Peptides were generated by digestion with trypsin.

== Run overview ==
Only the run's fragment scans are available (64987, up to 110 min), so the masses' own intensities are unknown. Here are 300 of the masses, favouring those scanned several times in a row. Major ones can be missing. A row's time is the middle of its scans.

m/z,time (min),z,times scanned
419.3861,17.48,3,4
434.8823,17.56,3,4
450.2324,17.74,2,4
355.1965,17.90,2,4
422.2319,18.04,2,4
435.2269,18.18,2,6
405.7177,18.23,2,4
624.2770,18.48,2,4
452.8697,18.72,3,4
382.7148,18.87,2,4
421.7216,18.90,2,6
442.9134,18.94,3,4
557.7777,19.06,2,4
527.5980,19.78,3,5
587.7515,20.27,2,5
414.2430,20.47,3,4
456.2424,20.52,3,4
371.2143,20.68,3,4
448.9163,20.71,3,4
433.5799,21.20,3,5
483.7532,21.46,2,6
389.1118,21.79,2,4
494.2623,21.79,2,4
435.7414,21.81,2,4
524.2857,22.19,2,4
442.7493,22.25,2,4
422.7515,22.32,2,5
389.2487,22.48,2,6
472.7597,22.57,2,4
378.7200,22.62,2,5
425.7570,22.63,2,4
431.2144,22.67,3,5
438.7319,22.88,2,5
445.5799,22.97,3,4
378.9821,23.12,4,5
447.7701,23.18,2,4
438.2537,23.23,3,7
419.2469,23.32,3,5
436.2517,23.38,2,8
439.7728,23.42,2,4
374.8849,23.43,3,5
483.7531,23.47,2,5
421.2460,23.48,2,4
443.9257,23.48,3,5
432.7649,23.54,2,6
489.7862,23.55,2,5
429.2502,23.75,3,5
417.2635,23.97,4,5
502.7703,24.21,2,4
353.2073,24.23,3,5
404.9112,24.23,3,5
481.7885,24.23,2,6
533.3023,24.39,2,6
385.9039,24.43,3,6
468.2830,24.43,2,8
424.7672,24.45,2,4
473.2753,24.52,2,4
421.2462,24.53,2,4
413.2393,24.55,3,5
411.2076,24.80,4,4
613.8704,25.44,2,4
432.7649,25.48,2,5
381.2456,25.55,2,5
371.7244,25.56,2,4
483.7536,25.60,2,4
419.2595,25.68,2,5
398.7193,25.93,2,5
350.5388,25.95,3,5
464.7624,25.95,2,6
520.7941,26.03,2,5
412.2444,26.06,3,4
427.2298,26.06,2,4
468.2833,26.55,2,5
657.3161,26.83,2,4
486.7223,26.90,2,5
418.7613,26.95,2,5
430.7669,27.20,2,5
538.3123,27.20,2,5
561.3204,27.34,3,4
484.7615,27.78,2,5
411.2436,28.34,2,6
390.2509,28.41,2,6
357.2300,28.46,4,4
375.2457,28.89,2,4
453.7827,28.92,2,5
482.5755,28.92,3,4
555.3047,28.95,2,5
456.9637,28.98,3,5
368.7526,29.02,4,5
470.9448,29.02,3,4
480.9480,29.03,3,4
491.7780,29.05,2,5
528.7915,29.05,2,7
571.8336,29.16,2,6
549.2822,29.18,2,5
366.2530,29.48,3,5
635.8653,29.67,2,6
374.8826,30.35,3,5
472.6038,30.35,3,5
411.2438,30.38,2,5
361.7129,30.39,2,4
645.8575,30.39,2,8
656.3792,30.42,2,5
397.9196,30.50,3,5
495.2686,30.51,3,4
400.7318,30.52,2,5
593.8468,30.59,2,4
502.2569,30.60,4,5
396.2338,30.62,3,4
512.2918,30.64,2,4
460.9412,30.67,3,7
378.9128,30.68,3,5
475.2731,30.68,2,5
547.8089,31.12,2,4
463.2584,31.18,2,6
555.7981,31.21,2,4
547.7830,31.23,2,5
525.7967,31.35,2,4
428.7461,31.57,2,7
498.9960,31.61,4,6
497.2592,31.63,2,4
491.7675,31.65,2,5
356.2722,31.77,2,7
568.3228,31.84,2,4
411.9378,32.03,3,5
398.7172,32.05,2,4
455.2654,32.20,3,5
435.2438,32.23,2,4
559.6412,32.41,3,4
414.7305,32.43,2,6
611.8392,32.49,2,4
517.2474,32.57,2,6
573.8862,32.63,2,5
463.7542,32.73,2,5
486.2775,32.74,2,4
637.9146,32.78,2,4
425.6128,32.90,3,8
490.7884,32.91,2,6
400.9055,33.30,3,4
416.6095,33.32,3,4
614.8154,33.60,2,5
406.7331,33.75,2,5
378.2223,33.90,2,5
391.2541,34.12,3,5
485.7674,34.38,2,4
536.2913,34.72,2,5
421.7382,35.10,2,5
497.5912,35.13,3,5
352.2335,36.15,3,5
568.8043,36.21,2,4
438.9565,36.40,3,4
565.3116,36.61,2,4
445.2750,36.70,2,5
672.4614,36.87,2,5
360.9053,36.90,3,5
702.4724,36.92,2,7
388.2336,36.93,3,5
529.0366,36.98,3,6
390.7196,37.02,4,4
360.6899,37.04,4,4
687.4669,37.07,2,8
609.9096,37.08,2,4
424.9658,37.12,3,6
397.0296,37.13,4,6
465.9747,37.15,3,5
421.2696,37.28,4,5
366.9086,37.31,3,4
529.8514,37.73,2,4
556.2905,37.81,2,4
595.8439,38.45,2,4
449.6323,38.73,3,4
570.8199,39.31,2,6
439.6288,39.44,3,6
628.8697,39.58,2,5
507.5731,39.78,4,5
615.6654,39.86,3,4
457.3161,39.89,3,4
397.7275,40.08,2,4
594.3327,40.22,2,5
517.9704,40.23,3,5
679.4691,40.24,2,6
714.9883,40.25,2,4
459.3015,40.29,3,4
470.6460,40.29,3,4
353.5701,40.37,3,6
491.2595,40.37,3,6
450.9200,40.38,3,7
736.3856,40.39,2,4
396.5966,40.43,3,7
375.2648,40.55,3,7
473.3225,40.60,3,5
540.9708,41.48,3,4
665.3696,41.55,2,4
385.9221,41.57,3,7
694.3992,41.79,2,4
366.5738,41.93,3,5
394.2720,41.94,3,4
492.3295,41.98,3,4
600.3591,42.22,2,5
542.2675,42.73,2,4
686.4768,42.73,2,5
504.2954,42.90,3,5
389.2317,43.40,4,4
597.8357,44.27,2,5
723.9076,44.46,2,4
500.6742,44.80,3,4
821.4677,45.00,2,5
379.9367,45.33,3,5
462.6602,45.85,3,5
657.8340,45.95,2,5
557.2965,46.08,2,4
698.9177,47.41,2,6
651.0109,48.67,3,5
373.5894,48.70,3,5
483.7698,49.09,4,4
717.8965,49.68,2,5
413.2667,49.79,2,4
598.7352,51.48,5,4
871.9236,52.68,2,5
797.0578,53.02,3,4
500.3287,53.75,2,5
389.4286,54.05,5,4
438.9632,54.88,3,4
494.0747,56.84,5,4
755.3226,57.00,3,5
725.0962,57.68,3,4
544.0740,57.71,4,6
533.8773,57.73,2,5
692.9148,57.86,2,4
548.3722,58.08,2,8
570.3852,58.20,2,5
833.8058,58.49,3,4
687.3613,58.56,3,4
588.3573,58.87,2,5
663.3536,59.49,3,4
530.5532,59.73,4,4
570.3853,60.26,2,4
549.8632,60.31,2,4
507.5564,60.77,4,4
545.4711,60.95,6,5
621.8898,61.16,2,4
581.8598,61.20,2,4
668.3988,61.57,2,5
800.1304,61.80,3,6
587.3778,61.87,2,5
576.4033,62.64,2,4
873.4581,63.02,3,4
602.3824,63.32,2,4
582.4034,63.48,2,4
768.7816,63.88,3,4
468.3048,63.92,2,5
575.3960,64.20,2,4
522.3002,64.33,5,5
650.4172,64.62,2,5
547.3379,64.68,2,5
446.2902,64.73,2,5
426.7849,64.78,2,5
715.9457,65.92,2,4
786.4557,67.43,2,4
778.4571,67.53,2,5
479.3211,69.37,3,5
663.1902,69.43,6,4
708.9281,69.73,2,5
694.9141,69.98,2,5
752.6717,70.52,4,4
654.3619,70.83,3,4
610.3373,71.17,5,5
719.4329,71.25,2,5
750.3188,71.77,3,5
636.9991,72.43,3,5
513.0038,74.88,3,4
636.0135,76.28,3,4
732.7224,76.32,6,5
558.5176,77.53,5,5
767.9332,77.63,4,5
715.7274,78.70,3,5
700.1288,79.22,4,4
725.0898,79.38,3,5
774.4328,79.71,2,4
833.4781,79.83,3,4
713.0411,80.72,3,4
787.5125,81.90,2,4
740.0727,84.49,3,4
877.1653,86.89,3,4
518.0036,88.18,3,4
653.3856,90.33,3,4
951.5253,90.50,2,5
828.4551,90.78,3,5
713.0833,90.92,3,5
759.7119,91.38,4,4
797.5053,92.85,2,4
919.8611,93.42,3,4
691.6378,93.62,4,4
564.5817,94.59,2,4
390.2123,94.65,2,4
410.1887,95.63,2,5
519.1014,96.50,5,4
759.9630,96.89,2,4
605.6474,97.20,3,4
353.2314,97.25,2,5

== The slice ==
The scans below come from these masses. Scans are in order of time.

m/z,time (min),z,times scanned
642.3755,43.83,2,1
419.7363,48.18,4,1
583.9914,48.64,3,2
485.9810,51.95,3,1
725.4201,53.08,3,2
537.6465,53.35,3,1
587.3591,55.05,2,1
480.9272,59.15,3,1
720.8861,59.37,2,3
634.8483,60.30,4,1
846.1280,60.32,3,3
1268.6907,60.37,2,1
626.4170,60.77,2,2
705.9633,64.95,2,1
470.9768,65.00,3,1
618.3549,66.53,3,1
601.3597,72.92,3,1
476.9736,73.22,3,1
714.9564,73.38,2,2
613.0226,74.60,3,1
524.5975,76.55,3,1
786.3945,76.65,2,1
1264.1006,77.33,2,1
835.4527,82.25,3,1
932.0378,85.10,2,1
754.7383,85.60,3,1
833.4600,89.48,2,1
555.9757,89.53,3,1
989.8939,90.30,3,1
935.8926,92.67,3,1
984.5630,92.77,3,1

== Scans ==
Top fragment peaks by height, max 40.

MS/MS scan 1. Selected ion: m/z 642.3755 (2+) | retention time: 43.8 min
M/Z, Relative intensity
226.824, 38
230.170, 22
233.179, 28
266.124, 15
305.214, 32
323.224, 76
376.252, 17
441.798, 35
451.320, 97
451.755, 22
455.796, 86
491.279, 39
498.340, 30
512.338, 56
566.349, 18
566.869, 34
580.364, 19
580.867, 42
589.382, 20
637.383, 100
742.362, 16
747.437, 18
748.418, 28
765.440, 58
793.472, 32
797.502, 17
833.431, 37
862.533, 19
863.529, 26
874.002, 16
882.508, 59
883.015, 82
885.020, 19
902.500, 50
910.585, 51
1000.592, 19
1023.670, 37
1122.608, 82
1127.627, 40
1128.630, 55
Proposed peptides:
#1 (+304.21)-ADGGLDK(+304.21), fairly high, 95%
What each peak is: cleaved tag (305.21) | b1 (376.25) | y1 (451.32) | b2 (491.28) | y2 (566.35) | y5 (793.47) | b6 (833.43)

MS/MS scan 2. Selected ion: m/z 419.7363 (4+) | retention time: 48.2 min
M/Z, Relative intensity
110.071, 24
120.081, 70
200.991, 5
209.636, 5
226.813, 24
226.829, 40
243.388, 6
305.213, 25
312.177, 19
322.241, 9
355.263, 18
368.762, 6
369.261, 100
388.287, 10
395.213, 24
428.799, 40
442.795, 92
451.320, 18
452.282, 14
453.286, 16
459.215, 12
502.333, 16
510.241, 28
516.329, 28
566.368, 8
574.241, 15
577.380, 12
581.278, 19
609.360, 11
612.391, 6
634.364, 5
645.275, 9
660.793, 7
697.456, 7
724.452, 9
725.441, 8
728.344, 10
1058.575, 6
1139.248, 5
Proposed peptides:
#1 (+304.21)-K(+304.21)FFADM(+15.99)HR, high, 99%
What each peak is: H immonium (110.07) | F immonium (120.08) | cleaved tag (305.21) | y2 (312.18) | b1(2+) (369.26) | y3-CH4SO (395.21) | b2(2+) (442.80) | y3 (459.22) | y4-CH4SO (510.24) | b3(2+) (516.33) | y4 (574.24) | y5-CH4SO (581.28) | b5(2+) (609.36) | y5 (645.28) | y6-CH4SO (728.34)

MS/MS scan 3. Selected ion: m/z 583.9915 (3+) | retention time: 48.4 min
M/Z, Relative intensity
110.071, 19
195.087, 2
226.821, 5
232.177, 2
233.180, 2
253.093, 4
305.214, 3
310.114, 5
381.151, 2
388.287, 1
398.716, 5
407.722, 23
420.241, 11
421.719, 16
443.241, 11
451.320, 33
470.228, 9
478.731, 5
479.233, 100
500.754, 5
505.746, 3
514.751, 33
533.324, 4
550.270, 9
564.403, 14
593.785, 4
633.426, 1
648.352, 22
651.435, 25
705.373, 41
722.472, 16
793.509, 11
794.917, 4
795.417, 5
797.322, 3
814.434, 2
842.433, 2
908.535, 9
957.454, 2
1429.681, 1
Proposed peptides:
#1 (+304.21)-DIDGHDAASIK(+304.21), high, 99%
What each peak is: H immonium (110.07) | internal GH (195.09) | internal HD (253.09) | cleaved tag (305.21) | internal DGH (310.11) | internal GHDA (381.15) | b1 (420.24) | b5(2+) (421.72) | y1 (451.32) | b6-H2O(2+) (470.23) | b6(2+) (479.23) | b7-H2O(2+) (505.75) | b7(2+) (514.75) | b2 (533.32) | b8(2+) (550.27) | y2 (564.40) | b9(2+) (593.79) | y3-H2O (633.43) | b3 (648.35) | y3 (651.44) | b4 (705.37) | y4 (722.47) | y5 (793.51) | a5 (814.43) | b5 (842.43) | y6 (908.54) | b6 (957.45)

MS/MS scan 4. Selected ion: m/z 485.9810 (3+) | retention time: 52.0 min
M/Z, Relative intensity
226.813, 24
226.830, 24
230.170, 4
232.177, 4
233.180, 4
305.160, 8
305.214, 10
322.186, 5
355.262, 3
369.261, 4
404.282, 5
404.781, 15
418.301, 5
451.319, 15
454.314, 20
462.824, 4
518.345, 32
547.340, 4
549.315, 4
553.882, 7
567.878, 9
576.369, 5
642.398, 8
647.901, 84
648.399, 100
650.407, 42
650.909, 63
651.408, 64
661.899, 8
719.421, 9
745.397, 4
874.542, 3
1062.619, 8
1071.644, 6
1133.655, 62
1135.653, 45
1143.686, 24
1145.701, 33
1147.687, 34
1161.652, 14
Proposed peptides:
#1 (+304.21)-K(+304.21)AVQVFR, fairly high, 90%
What each peak is: y2-NH3 (305.16) | cleaved tag (305.21) | y2 (322.19) | b1(2+) (369.26) | b2(2+) (404.78) | b3(2+) (454.31) | b4(2+) (518.35) | y4 (549.32) | b5(2+) (567.88) | y6 (719.42)

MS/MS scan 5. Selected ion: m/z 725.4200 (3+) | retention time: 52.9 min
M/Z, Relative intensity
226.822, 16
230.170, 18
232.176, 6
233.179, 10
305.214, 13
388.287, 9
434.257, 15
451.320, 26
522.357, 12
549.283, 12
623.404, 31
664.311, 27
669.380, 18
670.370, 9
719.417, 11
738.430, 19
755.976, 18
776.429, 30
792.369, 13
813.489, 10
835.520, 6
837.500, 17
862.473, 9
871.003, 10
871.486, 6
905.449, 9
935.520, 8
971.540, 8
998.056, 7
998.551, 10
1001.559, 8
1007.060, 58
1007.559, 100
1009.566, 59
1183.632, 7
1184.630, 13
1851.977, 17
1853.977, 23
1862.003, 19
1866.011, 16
Proposed peptides:
#1 (+304.21)-EDDGALK(+304.21)VDTAK(+304.21), high, 99%
What each peak is: cleaved tag (305.21) | b1 (434.26) | y1 (451.32) | y2 (522.36) | b2 (549.28) | y3 (623.40) | b3 (664.31) | b7(2+) (669.38) | precursor-H2O(3+) (719.42) | y4 (738.43) | y9(2+) (755.98) | b9(2+) (776.43) | b5 (792.37) | y10(2+) (813.49) | y5 (837.50) | b11(2+) (862.47) | y11(2+) (871.00) | b6 (905.45)

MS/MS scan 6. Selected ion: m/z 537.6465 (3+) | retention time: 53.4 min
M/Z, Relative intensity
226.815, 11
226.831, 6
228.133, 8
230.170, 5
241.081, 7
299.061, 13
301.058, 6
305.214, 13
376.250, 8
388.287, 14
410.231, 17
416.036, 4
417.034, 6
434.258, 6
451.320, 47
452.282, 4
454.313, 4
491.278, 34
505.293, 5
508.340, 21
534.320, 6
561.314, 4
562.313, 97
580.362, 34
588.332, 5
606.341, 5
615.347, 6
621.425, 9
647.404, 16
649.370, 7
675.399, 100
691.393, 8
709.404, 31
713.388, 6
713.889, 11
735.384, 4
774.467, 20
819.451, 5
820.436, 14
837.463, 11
Proposed peptides:
#1 (+304.21)-ADAIVQEEK(+304.21), high, 99%
What each peak is: internal VQ (228.13) | cleaved tag (305.21) | b1 (376.25) | y4-H2O(2+) (410.23) | y1 (451.32) | b2 (491.28) | a3 (534.32) | b3 (562.31) | y2 (580.36) | a4 (647.40) | b4 (675.40) | y3-H2O (691.39) | y3 (709.40) | b5 (774.47) | y4-H2O (819.45) | y4-NH3 (820.44) | y4 (837.46)

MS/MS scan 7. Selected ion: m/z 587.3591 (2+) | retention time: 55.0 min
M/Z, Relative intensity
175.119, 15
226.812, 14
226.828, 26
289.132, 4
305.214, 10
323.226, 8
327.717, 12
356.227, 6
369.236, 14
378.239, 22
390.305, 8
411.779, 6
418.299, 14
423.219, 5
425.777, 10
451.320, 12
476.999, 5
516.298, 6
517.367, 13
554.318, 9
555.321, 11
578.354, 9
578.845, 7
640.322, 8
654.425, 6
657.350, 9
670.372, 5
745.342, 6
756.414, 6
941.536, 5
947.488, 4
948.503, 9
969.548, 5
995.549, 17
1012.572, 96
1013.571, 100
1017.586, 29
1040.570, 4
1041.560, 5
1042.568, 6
Proposed peptides:
#1 (+304.21)-LVHTLMR, high, 98%
What each peak is: y1 (175.12) | y2-NH3 (289.13) | cleaved tag (305.21) | b4-H2O(2+) (369.24) | b4(2+) (378.24) | a1 (390.31) | b1 (418.30) | b5-H2O(2+) (425.78) | b2 (517.37) | precursor-H2O(2+) (578.35) | precursor-NH3(2+) (578.85) | y5-NH3 (640.32) | b3 (654.43) | y5 (657.35) | y6 (756.41)

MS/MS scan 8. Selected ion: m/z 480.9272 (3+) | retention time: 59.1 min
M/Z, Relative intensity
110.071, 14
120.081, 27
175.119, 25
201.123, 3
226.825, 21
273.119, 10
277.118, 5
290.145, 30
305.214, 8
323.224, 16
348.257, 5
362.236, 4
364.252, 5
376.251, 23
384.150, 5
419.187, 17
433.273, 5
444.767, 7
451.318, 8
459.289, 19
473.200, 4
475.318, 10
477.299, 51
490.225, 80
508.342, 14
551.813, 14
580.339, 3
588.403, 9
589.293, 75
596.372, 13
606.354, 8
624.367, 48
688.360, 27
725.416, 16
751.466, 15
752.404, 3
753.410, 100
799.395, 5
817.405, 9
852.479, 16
Proposed peptides:
#1 (+304.21)-ATFEVVAEDR, high, 99%
What each peak is: F immonium (120.08) | y1 (175.12) | y2-NH3 (273.12) | internal FE (277.12) | y2 (290.15) | cleaved tag (305.21) | a1 (348.26) | b1 (376.25) | y3 (419.19) | b2-H2O (459.29) | y4-NH3 (473.20) | b2 (477.30) | y4 (490.23) | y5 (589.29) | a3 (596.37) | b3-H2O (606.35) | b3 (624.37) | y6 (688.36) | a4 (725.42) | b4 (753.41) | y7-H2O (799.40) | y7 (817.41) | b5 (852.48)

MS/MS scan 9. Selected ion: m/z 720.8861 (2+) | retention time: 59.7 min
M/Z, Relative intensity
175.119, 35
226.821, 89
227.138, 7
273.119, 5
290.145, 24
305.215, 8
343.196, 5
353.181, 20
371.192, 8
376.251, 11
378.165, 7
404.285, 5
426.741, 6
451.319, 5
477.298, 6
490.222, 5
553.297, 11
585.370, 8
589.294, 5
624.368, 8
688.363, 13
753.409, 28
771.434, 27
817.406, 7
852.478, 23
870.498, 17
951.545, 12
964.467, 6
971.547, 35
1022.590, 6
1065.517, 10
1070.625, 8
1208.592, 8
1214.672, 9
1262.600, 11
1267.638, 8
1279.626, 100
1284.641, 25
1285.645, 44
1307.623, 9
Same neutral mass as scan 8, in a different charge state. The peaks in common include that scan's b4, b5, y1, y2, y4, y5, y6 and y7.
Proposed peptides:
#1 (+304.21)-ATFEVVAEDR, high, 99%
What each peak is: y1 (175.12) | y2-NH3 (273.12) | y2 (290.15) | cleaved tag (305.22) | b1 (376.25) | internal TFE (378.17) | b2 (477.30) | y4 (490.22) | y5 (589.29) | b3 (624.37) | y6 (688.36) | b4 (753.41) | y7 (817.41) | b5 (852.48) | b6 (951.55) | y8 (964.47) | b7 (1022.59) | y9 (1065.52)

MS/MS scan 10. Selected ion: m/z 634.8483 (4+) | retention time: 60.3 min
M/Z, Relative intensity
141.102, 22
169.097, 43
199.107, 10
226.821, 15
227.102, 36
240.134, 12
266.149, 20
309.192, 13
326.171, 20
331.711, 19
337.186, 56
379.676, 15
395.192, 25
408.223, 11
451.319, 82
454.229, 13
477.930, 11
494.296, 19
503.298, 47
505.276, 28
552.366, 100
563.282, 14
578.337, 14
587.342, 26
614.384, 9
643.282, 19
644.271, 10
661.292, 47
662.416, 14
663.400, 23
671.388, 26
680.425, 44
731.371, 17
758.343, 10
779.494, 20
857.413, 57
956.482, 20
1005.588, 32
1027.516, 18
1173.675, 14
Proposed peptides:
#1 FGQGEAAPVVAPAPAPAPEVQTK(+304.21), high, 99%
What each peak is: internal AP-CO (141.10) | internal AP (169.10) | internal PE-CO (199.11) | internal PE (227.10) | internal AAP (240.13) | internal PAP (266.15) | internal PEV (326.17) | y3-H2O(2+) (331.71) | internal APAP (337.19) | internal PAPE (395.19) | y1 (451.32) | internal PEVQ (454.23) | y6-H2O(2+) (494.30) | y6(2+) (503.30) | internal PAPAPA (505.28) | y2 (552.37) | internal PAPAPE (563.28) | y8-H2O(2+) (578.34) | y8(2+) (587.34) | b7-H2O (643.28) | b7-NH3 (644.27) | b7 (661.29) | y3-H2O (662.42) | y3-NH3 (663.40) | y10(2+) (671.39) | y3 (680.43) | b8 (758.34) | y4 (779.49) | b9 (857.41) | b10 (956.48) | y6 (1005.59) | b11 (1027.52) | y8 (1173.68)

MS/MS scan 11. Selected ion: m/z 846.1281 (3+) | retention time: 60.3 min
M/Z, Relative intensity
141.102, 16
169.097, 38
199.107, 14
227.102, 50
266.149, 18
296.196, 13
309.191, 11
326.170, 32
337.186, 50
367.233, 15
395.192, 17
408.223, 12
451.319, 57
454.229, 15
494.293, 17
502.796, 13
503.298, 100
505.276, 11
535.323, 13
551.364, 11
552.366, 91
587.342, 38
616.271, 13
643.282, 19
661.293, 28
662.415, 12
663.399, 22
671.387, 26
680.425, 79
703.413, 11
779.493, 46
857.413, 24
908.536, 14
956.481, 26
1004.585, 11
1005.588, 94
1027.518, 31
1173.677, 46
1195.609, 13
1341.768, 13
Same neutral mass as scan 10, at another charge and at about the same time. Shared peaks include that scan's y2, y3, y4, y6, y6(2+), y8, y8(2+) and y10(2+).
Proposed peptides:
#1 FGQGEAAPVVAPAPAPAPEVQTK(+304.21), high, 99%
What each peak is: internal AP-CO (141.10) | internal AP (169.10) | internal PE-CO (199.11) | internal PE (227.10) | internal PAP (266.15) | internal PVV (296.20) | internal PEV (326.17) | internal APAP (337.19) | internal APVV (367.23) | internal PAPE (395.19) | y1 (451.32) | internal PEVQ (454.23) | y6-H2O(2+) (494.29) | y6(2+) (503.30) | internal PAPAPA (505.28) | internal PVVAPA (535.32) | y2 (552.37) | y8(2+) (587.34) | b7-H2O (643.28) | b7 (661.29) | y3-H2O (662.42) | y3-NH3 (663.40) | y10(2+) (671.39) | y3 (680.43) | y4 (779.49) | b9 (857.41) | y5 (908.54) | b10 (956.48) | y6 (1005.59) | b11 (1027.52) | y8 (1173.68) | b13 (1195.61) | y10 (1341.77)

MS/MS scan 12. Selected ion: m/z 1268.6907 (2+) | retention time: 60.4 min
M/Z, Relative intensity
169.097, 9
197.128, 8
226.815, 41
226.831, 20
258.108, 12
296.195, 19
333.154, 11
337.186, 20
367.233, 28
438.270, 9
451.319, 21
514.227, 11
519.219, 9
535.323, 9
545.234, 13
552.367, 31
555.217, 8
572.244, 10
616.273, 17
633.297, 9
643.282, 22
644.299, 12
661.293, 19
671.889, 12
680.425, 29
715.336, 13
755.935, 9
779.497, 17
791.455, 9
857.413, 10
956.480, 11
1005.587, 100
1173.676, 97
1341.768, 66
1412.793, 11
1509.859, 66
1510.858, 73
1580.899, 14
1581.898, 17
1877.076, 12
Same neutral mass as scan 10, in a different charge state and at about the same time. Recurring here: that scan's b9, b10, y1, y2, y3, y4, y6 and y8.
Proposed peptides:
#1 FGQGEAAPVVAPAPAPAPEVQTK(+304.21), high, 99%
What each peak is: internal AP (169.10) | internal PV (197.13) | internal GEA (258.11) | internal PVV (296.20) | b3 (333.15) | internal APAP (337.19) | internal APVV (367.23) | y1 (451.32) | b5 (519.22) | internal PVVAPA (535.32) | y2 (552.37) | b6-H2O (572.24) | a7 (633.30) | b7-H2O (643.28) | b7 (661.29) | y3 (680.43) | y4 (779.50) | b9 (857.41) | b10 (956.48) | y6 (1005.59) | y8 (1173.68) | y10 (1341.77) | y11 (1412.79) | y12 (1509.86) | y12 M+1 (1510.86) | y13 (1580.90) | y13 M+1 (1581.90)

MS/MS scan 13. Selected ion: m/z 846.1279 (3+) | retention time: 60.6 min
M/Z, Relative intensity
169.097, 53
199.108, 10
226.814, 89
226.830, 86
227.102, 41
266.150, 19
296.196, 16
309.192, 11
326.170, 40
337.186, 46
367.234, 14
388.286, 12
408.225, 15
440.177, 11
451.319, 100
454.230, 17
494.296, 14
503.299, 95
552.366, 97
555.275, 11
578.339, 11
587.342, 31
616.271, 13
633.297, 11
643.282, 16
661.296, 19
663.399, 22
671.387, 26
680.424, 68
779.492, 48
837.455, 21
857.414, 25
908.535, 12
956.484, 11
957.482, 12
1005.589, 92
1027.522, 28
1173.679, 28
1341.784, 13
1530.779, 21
The same precursor as scan 11 and at about the same time. Recurring here: scan 11's y3, y4, y5, y6, y6(2+), y8, y8(2+) and y10(2+).
Proposed peptides:
#1 FGQGEAAPVVAPAPAPAPEVQTK(+304.21), high, 99%
What each peak is: internal AP (169.10) | internal PE-CO (199.11) | internal PE (227.10) | internal PAP (266.15) | internal PVV (296.20) | internal PEV (326.17) | internal APAP (337.19) | internal APVV (367.23) | y1 (451.32) | internal PEVQ (454.23) | y6-H2O(2+) (494.30) | y6(2+) (503.30) | y2 (552.37) | internal PEVQT (555.28) | y8-H2O(2+) (578.34) | y8(2+) (587.34) | a7 (633.30) | b7-H2O (643.28) | b7 (661.30) | y3-NH3 (663.40) | y10(2+) (671.39) | y3 (680.42) | y4 (779.49) | b9 (857.41) | y5 (908.54) | b10 (956.48) | b10 M+1 (957.48) | y6 (1005.59) | b11 (1027.52) | y8 (1173.68)

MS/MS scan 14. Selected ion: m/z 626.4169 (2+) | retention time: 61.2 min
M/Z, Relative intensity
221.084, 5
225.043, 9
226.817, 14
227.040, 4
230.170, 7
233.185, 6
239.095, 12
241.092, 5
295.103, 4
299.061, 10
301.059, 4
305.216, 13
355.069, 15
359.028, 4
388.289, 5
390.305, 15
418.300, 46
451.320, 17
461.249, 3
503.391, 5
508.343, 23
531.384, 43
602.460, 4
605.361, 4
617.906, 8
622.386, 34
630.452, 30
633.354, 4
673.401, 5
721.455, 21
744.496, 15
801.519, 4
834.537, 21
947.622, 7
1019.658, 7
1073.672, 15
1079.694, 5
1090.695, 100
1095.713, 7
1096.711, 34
Proposed peptides:
#1 (+304.21)-LIAAGAK(+304.21), very low, 30%
#2 (+304.21)-LLAAGAK(+304.21), very low, 30%
#3 (+304.21)-LIAAAGK(+304.21), very low, 10%
What each peak is for the first candidate: cleaved tag (305.22) | a1 (390.31) | b1 (418.30) | y1 (451.32) | a2 (503.39) | b2 (531.38) | precursor-NH3(2+) (617.91) | y5 (721.46) | b6 (801.52) | y6 (834.54)

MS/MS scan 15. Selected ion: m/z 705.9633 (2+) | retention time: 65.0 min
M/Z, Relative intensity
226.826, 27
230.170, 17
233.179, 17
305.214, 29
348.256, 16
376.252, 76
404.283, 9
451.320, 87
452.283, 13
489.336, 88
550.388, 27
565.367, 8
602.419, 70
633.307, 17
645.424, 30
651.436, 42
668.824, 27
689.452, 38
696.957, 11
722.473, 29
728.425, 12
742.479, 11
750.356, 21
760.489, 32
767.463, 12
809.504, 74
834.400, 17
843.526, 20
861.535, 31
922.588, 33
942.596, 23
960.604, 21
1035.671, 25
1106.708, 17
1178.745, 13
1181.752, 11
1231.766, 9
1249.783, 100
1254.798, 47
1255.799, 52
Proposed peptides:
#1 (+304.21)-ALISATVK(+304.21), high, 99%
What each peak is: cleaved tag (305.21) | a1 (348.26) | b1 (376.25) | y1 (451.32) | b2 (489.34) | y2 (550.39) | b3 (602.42) | y3 (651.44) | b4 (689.45) | precursor-H2O(2+) (696.96) | y4 (722.47) | b5-H2O (742.48) | b5 (760.49) | y5 (809.50) | b6-H2O (843.53) | b6 (861.54) | y6 (922.59) | b7-H2O (942.60) | b7 (960.60) | y7 (1035.67)

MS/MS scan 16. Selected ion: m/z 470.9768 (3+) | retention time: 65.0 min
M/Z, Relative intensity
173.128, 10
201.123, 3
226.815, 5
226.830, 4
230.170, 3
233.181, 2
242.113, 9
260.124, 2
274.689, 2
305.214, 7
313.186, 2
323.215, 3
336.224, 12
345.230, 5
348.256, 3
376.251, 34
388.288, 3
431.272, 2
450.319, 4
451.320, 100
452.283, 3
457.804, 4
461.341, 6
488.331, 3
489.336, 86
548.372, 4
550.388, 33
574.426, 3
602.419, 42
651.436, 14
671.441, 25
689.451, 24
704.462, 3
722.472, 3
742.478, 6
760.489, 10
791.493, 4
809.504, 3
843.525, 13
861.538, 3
The same neutral mass as scan 15, in a different charge state and at about the same time. Recurring here: that scan's b4, b5, b6, y1, y2, y3, y4 and y5.
Proposed peptides:
#1 (+304.21)-ALISATVK(+304.21), high, 99%
What each peak is: internal IS-CO (173.13) | internal IS (201.12) | internal SAT-H2O (242.11) | internal SAT (260.12) | cleaved tag (305.21) | a1 (348.26) | b1 (376.25) | y1 (451.32) | a2 (461.34) | b2 (489.34) | y2 (550.39) | a3 (574.43) | b3 (602.42) | y3 (651.44) | b4-H2O (671.44) | b4 (689.45) | y4-H2O (704.46) | y4 (722.47) | b5-H2O (742.48) | b5 (760.49) | y5-H2O (791.49) | y5 (809.50) | b6-H2O (843.53) | b6 (861.54)

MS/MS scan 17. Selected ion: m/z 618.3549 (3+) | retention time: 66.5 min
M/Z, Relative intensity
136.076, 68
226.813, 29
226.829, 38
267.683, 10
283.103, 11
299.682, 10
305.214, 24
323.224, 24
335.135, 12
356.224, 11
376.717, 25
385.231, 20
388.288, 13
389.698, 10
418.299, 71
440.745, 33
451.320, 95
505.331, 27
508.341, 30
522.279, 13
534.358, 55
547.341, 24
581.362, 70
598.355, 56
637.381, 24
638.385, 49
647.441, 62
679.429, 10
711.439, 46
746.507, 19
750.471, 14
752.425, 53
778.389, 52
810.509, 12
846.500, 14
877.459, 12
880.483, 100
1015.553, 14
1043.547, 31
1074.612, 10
Proposed peptides:
#1 (+304.21)-LYGNQYVIM(+15.99)K(+304.21), high, 99%
What each peak is: Y immonium (136.08) | y2-CH4SO(2+) (267.68) | y2(2+) (299.68) | cleaved tag (305.21) | internal YGN (335.14) | y3(2+) (356.22) | b1 (418.30) | y1 (451.32) | y2-CH4SO (534.36) | b2 (581.36) | y2 (598.36) | b3 (638.39) | y3-CH4SO (647.44) | y3 (711.44) | y4-CH4SO (746.51) | b4 (752.43) | y4 (810.51) | b5 (880.48) | a6 (1015.55) | b6 (1043.55)

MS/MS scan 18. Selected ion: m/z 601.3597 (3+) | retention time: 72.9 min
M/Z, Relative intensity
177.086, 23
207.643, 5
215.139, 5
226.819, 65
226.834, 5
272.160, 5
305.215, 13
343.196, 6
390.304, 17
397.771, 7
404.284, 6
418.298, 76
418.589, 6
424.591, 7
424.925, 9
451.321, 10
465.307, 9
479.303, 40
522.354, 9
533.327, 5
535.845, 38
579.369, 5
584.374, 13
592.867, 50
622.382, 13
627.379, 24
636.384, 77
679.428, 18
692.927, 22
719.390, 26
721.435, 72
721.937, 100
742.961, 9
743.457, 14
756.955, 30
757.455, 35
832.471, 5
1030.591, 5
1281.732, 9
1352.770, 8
Proposed peptides:
#1 (+304.21)-K(+304.21)GYINSLGALTG, high, 99%
What each peak is: y2 (177.09) | internal LT (215.14) | y3-H2O (272.16) | cleaved tag (305.22) | y4-H2O (343.20) | b2(2+) (397.77) | b3(2+) (479.30) | b4(2+) (535.85) | b5(2+) (592.87) | b6-H2O(2+) (627.38) | b6(2+) (636.38) | b7(2+) (692.93) | b8(2+) (721.44) | b8(2+) M+1 (721.94) | b9(2+) (756.96) | b9(2+) M+1 (757.46)

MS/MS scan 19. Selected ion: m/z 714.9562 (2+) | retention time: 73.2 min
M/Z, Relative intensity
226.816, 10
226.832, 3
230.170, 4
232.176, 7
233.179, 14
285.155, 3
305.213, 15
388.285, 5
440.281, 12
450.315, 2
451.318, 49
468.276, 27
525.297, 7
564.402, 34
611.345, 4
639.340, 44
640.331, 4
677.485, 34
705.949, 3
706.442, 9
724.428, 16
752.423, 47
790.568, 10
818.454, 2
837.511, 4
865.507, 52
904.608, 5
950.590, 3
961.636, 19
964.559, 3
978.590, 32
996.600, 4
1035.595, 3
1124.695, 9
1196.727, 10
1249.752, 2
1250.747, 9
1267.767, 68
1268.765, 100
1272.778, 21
Proposed peptides:
#1 (+304.21)-YGNILLK(+304.21), high, 99%
What each peak is: internal GNI (285.16) | cleaved tag (305.21) | a1 (440.28) | y1 (451.32) | b1 (468.28) | b2 (525.30) | y2 (564.40) | a3 (611.35) | b3 (639.34) | y3 (677.49) | precursor-H2O(2+) (705.95) | precursor-NH3(2+) (706.44) | a4 (724.43) | b4 (752.42) | y4 (790.57) | a5 (837.51) | b5 (865.51) | y5 (904.61) | a6 (950.59) | y6 (961.64) | b6 (978.59)

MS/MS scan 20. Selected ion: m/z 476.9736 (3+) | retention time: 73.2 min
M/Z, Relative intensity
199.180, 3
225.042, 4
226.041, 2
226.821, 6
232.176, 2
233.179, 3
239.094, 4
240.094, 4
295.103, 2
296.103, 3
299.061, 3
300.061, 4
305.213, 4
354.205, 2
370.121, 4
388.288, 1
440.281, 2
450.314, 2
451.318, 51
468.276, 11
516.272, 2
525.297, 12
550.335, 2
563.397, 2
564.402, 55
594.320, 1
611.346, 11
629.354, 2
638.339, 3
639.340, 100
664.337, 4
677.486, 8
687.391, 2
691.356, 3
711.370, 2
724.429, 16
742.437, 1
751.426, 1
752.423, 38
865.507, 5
Same neutral mass as scan 19, at another charge and at about the same time. Shared peaks include that scan's b1, b2, b3, b4, b5, y1, y2 and y3.
Proposed peptides:
#1 (+304.21)-YGNILLK(+304.21), high, 99%
What each peak is: cleaved tag (305.21) | a1 (440.28) | y1 (451.32) | b1 (468.28) | b2 (525.30) | y2 (564.40) | a3 (611.35) | b3 (639.34) | y3 (677.49) | a4 (724.43) | b4 (752.42) | b5 (865.51)

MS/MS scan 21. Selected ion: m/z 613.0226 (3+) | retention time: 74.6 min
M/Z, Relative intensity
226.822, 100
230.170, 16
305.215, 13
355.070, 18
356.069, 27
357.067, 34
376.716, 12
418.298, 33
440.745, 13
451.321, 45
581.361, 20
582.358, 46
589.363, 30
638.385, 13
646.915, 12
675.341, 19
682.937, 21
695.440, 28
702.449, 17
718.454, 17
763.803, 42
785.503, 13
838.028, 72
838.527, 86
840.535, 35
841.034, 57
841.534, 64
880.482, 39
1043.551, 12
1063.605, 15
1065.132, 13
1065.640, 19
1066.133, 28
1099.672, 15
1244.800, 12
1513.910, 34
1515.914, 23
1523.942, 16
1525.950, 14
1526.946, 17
Relative to scan 17, this peptide measures about 16.00 Da lighter. Recurring here: that scan's b1, b2, b3, b5, b6 and y1. Moved by the same mass: scan 17's y2 to 582.36, y3 to 695.44.
Proposed peptides:
#1 (+304.21)-LYGNQYVIMK(+304.21), high, 99%
What each peak is: cleaved tag (305.22) | b1 (418.30) | y1 (451.32) | b2 (581.36) | y2 (582.36) | b3 (638.39) | y3 (695.44) | b5 (880.48) | b6 (1043.55)

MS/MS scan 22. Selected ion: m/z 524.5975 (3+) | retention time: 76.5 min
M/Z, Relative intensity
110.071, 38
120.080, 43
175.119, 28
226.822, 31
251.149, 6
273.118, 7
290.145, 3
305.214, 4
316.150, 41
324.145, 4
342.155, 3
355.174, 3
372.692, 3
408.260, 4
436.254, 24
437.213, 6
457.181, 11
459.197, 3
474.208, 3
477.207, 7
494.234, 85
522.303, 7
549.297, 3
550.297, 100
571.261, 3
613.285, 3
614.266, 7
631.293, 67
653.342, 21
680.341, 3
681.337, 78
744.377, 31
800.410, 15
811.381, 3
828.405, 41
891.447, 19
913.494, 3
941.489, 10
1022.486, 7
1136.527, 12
Proposed peptides:
#1 (+304.21)-MNMFLHGFDR, high, 99%
What each peak is: H immonium (110.07) | F immonium (120.08) | y1 (175.12) | internal LH (251.15) | y2-NH3 (273.12) | y2 (290.15) | cleaved tag (305.21) | y5(2+) (316.15) | internal HGF (342.16) | y6(2+) (372.69) | a1 (408.26) | b1 (436.25) | y3 (437.21) | internal HGFD (457.18) | y4-NH3 (477.21) | y4 (494.23) | a2 (522.30) | b2 (550.30) | y5-H2O (613.29) | y5-NH3 (614.27) | y5 (631.29) | a3 (653.34) | b3 (681.34) | y6 (744.38) | a4 (800.41) | b4-NH3 (811.38) | b4 (828.41) | y7 (891.45) | a5 (913.49) | b5 (941.49) | y8 (1022.49) | y9 (1136.53)

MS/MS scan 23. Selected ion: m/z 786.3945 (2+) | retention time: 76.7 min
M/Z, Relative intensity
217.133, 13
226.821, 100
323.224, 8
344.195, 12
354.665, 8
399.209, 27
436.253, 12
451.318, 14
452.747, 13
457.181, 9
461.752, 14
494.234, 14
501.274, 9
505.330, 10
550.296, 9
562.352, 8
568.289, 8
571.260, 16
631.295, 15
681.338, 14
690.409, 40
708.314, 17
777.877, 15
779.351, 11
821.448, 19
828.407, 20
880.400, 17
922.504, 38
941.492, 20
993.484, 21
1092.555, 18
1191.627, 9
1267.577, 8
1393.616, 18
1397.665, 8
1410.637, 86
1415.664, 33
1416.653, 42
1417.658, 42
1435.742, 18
The same neutral mass as scan 22, in a different charge state and at about the same time. Shared peaks include scan 22's b1, b2, b3, b4, b5, y4 and y5.
Proposed peptides:
#1 (+304.21)-MNMFLHGFDR, high, 99%
What each peak is: b1 (436.25) | y4 (494.23) | b2 (550.30) | b7(2+) (568.29) | y5 (631.30) | b3 (681.34) | precursor-NH3(2+) (777.88) | b4 (828.41) | b5 (941.49) | b9 (1397.67)

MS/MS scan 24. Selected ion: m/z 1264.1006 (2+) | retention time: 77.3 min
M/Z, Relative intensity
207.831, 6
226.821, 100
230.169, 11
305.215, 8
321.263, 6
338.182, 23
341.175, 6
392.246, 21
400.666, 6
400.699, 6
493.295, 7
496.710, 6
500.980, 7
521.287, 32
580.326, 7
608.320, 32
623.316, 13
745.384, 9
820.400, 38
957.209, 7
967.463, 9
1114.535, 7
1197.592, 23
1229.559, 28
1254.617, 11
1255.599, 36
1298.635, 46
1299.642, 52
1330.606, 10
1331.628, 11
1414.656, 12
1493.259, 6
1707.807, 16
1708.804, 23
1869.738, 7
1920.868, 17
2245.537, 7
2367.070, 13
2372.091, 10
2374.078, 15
Proposed peptides:
#1 (+304.21)-SESPDFFDTPSQVYGVEYR, high, 99%
What each peak is: cleaved tag (305.22) | y2 (338.18) | b1 (392.25) | a2 (493.30) | b2 (521.29) | a3 (580.33) | b3 (608.32) | y5 (623.32) | b5 (820.40) | b6 (967.46) | b7 (1114.54) | y10 (1197.59) | b8 (1229.56) | precursor-NH3(2+) (1255.60) | y11 (1298.64) | y11 M+1 (1299.64) | b9 (1330.61) | y14 (1707.81) | y14 M+1 (1708.80)

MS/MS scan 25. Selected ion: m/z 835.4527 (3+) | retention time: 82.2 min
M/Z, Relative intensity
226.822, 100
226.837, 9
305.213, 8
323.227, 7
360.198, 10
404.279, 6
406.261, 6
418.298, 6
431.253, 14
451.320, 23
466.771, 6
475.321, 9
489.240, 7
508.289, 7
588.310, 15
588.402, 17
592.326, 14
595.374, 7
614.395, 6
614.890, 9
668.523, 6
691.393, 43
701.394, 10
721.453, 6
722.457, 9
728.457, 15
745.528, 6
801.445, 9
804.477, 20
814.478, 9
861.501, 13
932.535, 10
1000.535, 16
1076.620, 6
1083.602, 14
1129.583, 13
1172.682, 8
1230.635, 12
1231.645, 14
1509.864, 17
Proposed peptides:
#1 (+304.21)-TGEVIGATQLTEGELIVEAGGR, high, 99%
What each peak is: cleaved tag (305.21) | y4 (360.20) | b1 (406.26) | y5 (489.24) | y6 (588.31) | b3 (592.33) | b4 (691.39) | y7 (701.39) | b5 (804.48) | y8 (814.48) | b6 (861.50) | b7 (932.54) | y10 (1000.54) | y11 (1129.58) | y12 (1230.64) | y12 M+1 (1231.65)

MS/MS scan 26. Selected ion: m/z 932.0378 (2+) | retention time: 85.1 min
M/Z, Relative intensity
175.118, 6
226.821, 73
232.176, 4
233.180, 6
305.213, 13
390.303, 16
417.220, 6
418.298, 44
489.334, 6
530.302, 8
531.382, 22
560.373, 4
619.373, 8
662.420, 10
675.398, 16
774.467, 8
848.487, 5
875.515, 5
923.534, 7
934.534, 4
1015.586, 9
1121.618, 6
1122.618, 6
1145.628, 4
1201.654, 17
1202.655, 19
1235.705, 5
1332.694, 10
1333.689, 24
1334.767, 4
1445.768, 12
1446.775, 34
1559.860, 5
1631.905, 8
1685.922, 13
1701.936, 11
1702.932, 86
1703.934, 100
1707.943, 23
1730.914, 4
Proposed peptides:
#1 (+304.21)-LLMGESSVLVLGGQR, high, 99%
What each peak is: y1 (175.12) | cleaved tag (305.21) | a1 (390.30) | y4 (417.22) | b1 (418.30) | y5 (530.30) | b2 (531.38) | b3 (662.42) | b5 (848.49) | y10 (1015.59) | b8 (1121.62) | b8 M+1 (1122.62) | y12 (1201.65) | y12 M+1 (1202.66) | y13 (1332.69) | y14 (1445.77)

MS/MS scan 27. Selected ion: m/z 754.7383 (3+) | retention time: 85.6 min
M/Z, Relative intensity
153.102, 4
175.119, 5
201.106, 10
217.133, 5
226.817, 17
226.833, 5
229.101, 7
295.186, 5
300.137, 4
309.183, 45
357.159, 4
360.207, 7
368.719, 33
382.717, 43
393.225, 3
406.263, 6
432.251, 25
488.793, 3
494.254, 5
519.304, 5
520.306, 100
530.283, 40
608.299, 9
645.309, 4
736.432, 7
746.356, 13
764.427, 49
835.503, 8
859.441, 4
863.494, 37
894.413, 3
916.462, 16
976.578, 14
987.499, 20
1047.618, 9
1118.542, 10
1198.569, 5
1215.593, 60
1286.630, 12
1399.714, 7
Proposed peptides:
#1 (+304.21)-TNPFVLAPMAGITDHAFR, high, 99%
What each peak is: y1 (175.12) | internal PM-CO (201.11) | internal PM (229.10) | internal APM (300.14) | internal PMAG (357.16) | y3 (393.23) | b1 (406.26) | y9(2+) (494.25) | b2 (520.31) | y4 (530.28) | y11(2+) (608.30) | y5 (645.31) | a4 (736.43) | y6 (746.36) | b4 (764.43) | a5 (835.50) | y7 (859.44) | b5 (863.49) | y8 (916.46) | b6 (976.58) | y9 (987.50) | b7 (1047.62) | y10 (1118.54) | y11-NH3 (1198.57) | y11 (1215.59) | y12 (1286.63) | y13 (1399.71)

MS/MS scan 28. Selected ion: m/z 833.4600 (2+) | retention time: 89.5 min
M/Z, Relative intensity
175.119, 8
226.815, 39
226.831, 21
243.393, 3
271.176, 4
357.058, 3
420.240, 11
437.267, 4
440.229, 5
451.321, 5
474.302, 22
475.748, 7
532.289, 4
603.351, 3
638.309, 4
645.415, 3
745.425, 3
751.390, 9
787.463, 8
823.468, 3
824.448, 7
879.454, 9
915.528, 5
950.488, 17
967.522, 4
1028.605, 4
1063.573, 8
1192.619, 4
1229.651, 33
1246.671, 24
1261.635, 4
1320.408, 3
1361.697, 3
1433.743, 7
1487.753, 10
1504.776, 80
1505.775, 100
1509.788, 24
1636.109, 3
Proposed peptides:
#1 (+304.21)-DW(+31.99)LQAIESVIR, fairly high, 90%
What each peak is: y1 (175.12) | y2-NH3 (271.18) | b1 (420.24) | y4 (474.30) | y5 (603.35) | b2 (638.31) | b3 (751.39) | y7 (787.46) | precursor-H2O(2+) (824.45) | b4 (879.45) | y8 (915.53) | b5 (950.49) | y9 (1028.61) | b6 (1063.57) | b7 (1192.62) | y10-NH3 (1229.65) | y10 (1246.67) | b8-H2O (1261.64) | b9-NH3 (1361.70)

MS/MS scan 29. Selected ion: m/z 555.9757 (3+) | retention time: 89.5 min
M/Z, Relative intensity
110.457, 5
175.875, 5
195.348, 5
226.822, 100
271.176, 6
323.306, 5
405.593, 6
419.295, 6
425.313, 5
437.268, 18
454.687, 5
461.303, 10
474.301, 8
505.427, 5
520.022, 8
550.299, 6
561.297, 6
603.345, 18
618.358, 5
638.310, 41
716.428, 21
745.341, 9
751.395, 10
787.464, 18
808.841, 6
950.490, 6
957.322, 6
Same neutral mass as scan 28, in a different charge state and at about the same time. Shared peaks include scan 28's b2, b3, b5, y4, y5 and y7.
Proposed peptides:
#1 (+304.21)-DW(+31.99)LQAIESVIR, fairly high, 90%
What each peak is: y2-NH3 (271.18) | y4 (474.30) | precursor-NH3(3+) (550.30) | y5 (603.35) | b2 (638.31) | y6 (716.43) | b3 (751.40) | y7 (787.46) | b5 (950.49)

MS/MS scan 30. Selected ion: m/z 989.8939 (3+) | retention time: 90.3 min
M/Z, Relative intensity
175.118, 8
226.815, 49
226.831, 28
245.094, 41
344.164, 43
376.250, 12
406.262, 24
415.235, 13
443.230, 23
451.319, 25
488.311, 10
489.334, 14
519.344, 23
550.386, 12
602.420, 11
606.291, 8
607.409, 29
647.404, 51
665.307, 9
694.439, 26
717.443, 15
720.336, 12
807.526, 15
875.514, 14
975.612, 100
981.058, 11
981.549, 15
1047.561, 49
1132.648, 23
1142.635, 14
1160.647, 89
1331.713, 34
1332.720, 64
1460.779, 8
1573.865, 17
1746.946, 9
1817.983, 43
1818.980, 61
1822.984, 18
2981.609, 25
Proposed peptides:
#1 (+304.21)-AIIDSADGLPM(+15.99)VVYNIPALSGVK(+304.21), high, 99%
What each peak is: internal PM(+15.99) (245.09) | internal PM(+15.99)V (344.16) | b1 (376.25) | internal PM(+15.99)VV (443.23) | y1 (451.32) | y7(2+) (488.31) | b2 (489.33) | y2 (550.39) | b3 (602.42) | internal PM(+15.99)VVY (606.29) | y3 (607.41) | y4 (694.44) | b4 (717.44) | internal PM(+15.99)VVYN (720.34) | y5 (807.53) | b6 (875.51) | y7 (975.61) | y16-NH3(2+) (981.06) | b8 (1047.56) | a9 (1132.65) | b9-H2O (1142.64) | b9 (1160.65)

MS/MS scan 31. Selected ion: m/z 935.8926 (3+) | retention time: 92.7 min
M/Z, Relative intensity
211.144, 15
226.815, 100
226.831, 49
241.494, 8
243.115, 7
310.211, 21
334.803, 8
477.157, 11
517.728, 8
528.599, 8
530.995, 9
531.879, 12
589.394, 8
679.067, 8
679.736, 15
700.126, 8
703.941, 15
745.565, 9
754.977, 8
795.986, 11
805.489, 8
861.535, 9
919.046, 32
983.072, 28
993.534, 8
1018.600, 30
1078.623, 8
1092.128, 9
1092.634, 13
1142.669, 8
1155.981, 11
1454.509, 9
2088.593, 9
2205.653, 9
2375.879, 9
Proposed peptides:
#1 (+304.21)-IVLK(+304.21)DTQTTLDQAFVPLVVP, fairly high, 90%
What each peak is: internal VPL (310.21) | b4(2+) (531.88) | b5(2+) (589.39) | b7(2+) (703.94) | b9-H2O(2+) (795.99) | b10(2+) (861.54) | b11(2+) (919.05) | b12(2+) (983.07) | b13(2+) (1018.60) | b14(2+) (1092.13) | b14(2+) M+1 (1092.63)

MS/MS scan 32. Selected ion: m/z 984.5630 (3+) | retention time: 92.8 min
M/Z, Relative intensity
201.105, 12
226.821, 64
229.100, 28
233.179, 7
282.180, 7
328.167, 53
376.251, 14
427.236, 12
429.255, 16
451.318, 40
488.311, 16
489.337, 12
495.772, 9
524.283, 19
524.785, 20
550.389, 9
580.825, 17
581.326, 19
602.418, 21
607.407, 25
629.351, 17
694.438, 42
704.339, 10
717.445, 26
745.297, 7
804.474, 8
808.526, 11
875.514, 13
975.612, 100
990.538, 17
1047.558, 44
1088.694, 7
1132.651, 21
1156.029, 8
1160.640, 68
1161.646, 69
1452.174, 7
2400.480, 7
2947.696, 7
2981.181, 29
Compared with scan 30, the neutral mass is about 15.99 Da lighter. The peaks in common include that scan's b8, b9, y1, y2, y3, y4, y7 and y7(2+).
Proposed peptides:
#1 (+304.21)-AIIDSADGLPMVVYNIPALSGVK(+304.21), high, 99%
What each peak is: internal PM-CO (201.11) | internal PM (229.10) | internal IPA (282.18) | internal PMV (328.17) | b1 (376.25) | internal PMVV (427.24) | y1 (451.32) | y7(2+) (488.31) | b2 (489.34) | y2 (550.39) | b3 (602.42) | y3 (607.41) | y4 (694.44) | internal PMVVYN (704.34) | b4 (717.45) | b5 (804.47) | b6 (875.51) | y7 (975.61) | b7 (990.54) | b8 (1047.56) | y8 (1088.69) | a9 (1132.65) | b9 (1160.64) | b9 M+1 (1161.65)

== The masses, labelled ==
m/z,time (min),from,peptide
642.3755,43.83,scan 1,(+304.21)-ADGGLDK(+304.21)
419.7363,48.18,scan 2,(+304.21)-K(+304.21)FFADM(+15.99)HR
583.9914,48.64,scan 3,(+304.21)-DIDGHDAASIK(+304.21)
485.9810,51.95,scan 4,(+304.21)-K(+304.21)AVQVFR
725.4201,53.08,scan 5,(+304.21)-EDDGALK(+304.21)VDTAK(+304.21)
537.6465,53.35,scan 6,(+304.21)-ADAIVQEEK(+304.21)
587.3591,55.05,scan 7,(+304.21)-LVHTLMR
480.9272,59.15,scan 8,(+304.21)-ATFEVVAEDR
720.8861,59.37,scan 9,(+304.21)-ATFEVVAEDR
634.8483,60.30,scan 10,FGQGEAAPVVAPAPAPAPEVQTK(+304.21)
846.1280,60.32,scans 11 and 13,FGQGEAAPVVAPAPAPAPEVQTK(+304.21)
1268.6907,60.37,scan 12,FGQGEAAPVVAPAPAPAPEVQTK(+304.21)
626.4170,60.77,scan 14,(+304.21)-LIAAGAK(+304.21) (only a guess)
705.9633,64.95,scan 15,(+304.21)-ALISATVK(+304.21)
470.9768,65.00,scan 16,(+304.21)-ALISATVK(+304.21)
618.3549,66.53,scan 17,(+304.21)-LYGNQYVIM(+15.99)K(+304.21)
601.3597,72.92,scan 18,(+304.21)-K(+304.21)GYINSLGALTG
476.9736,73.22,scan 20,(+304.21)-YGNILLK(+304.21)
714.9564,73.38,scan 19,(+304.21)-YGNILLK(+304.21)
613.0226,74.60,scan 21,(+304.21)-LYGNQYVIMK(+304.21)
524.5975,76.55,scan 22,(+304.21)-MNMFLHGFDR
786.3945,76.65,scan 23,(+304.21)-MNMFLHGFDR
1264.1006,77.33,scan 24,(+304.21)-SESPDFFDTPSQVYGVEYR
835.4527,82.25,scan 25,(+304.21)-TGEVIGATQLTEGELIVEAGGR
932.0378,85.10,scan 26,(+304.21)-LLMGESSVLVLGGQR
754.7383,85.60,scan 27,(+304.21)-TNPFVLAPMAGITDHAFR
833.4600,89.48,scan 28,(+304.21)-DW(+31.99)LQAIESVIR
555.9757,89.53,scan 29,(+304.21)-DW(+31.99)LQAIESVIR
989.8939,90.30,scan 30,(+304.21)-AIIDSADGLPM(+15.99)VVYNIPALSGVK(+304.21)
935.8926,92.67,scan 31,(+304.21)-IVLK(+304.21)DTQTTLDQAFVPLVVP
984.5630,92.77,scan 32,(+304.21)-AIIDSADGLPMVVYNIPALSGVK(+304.21)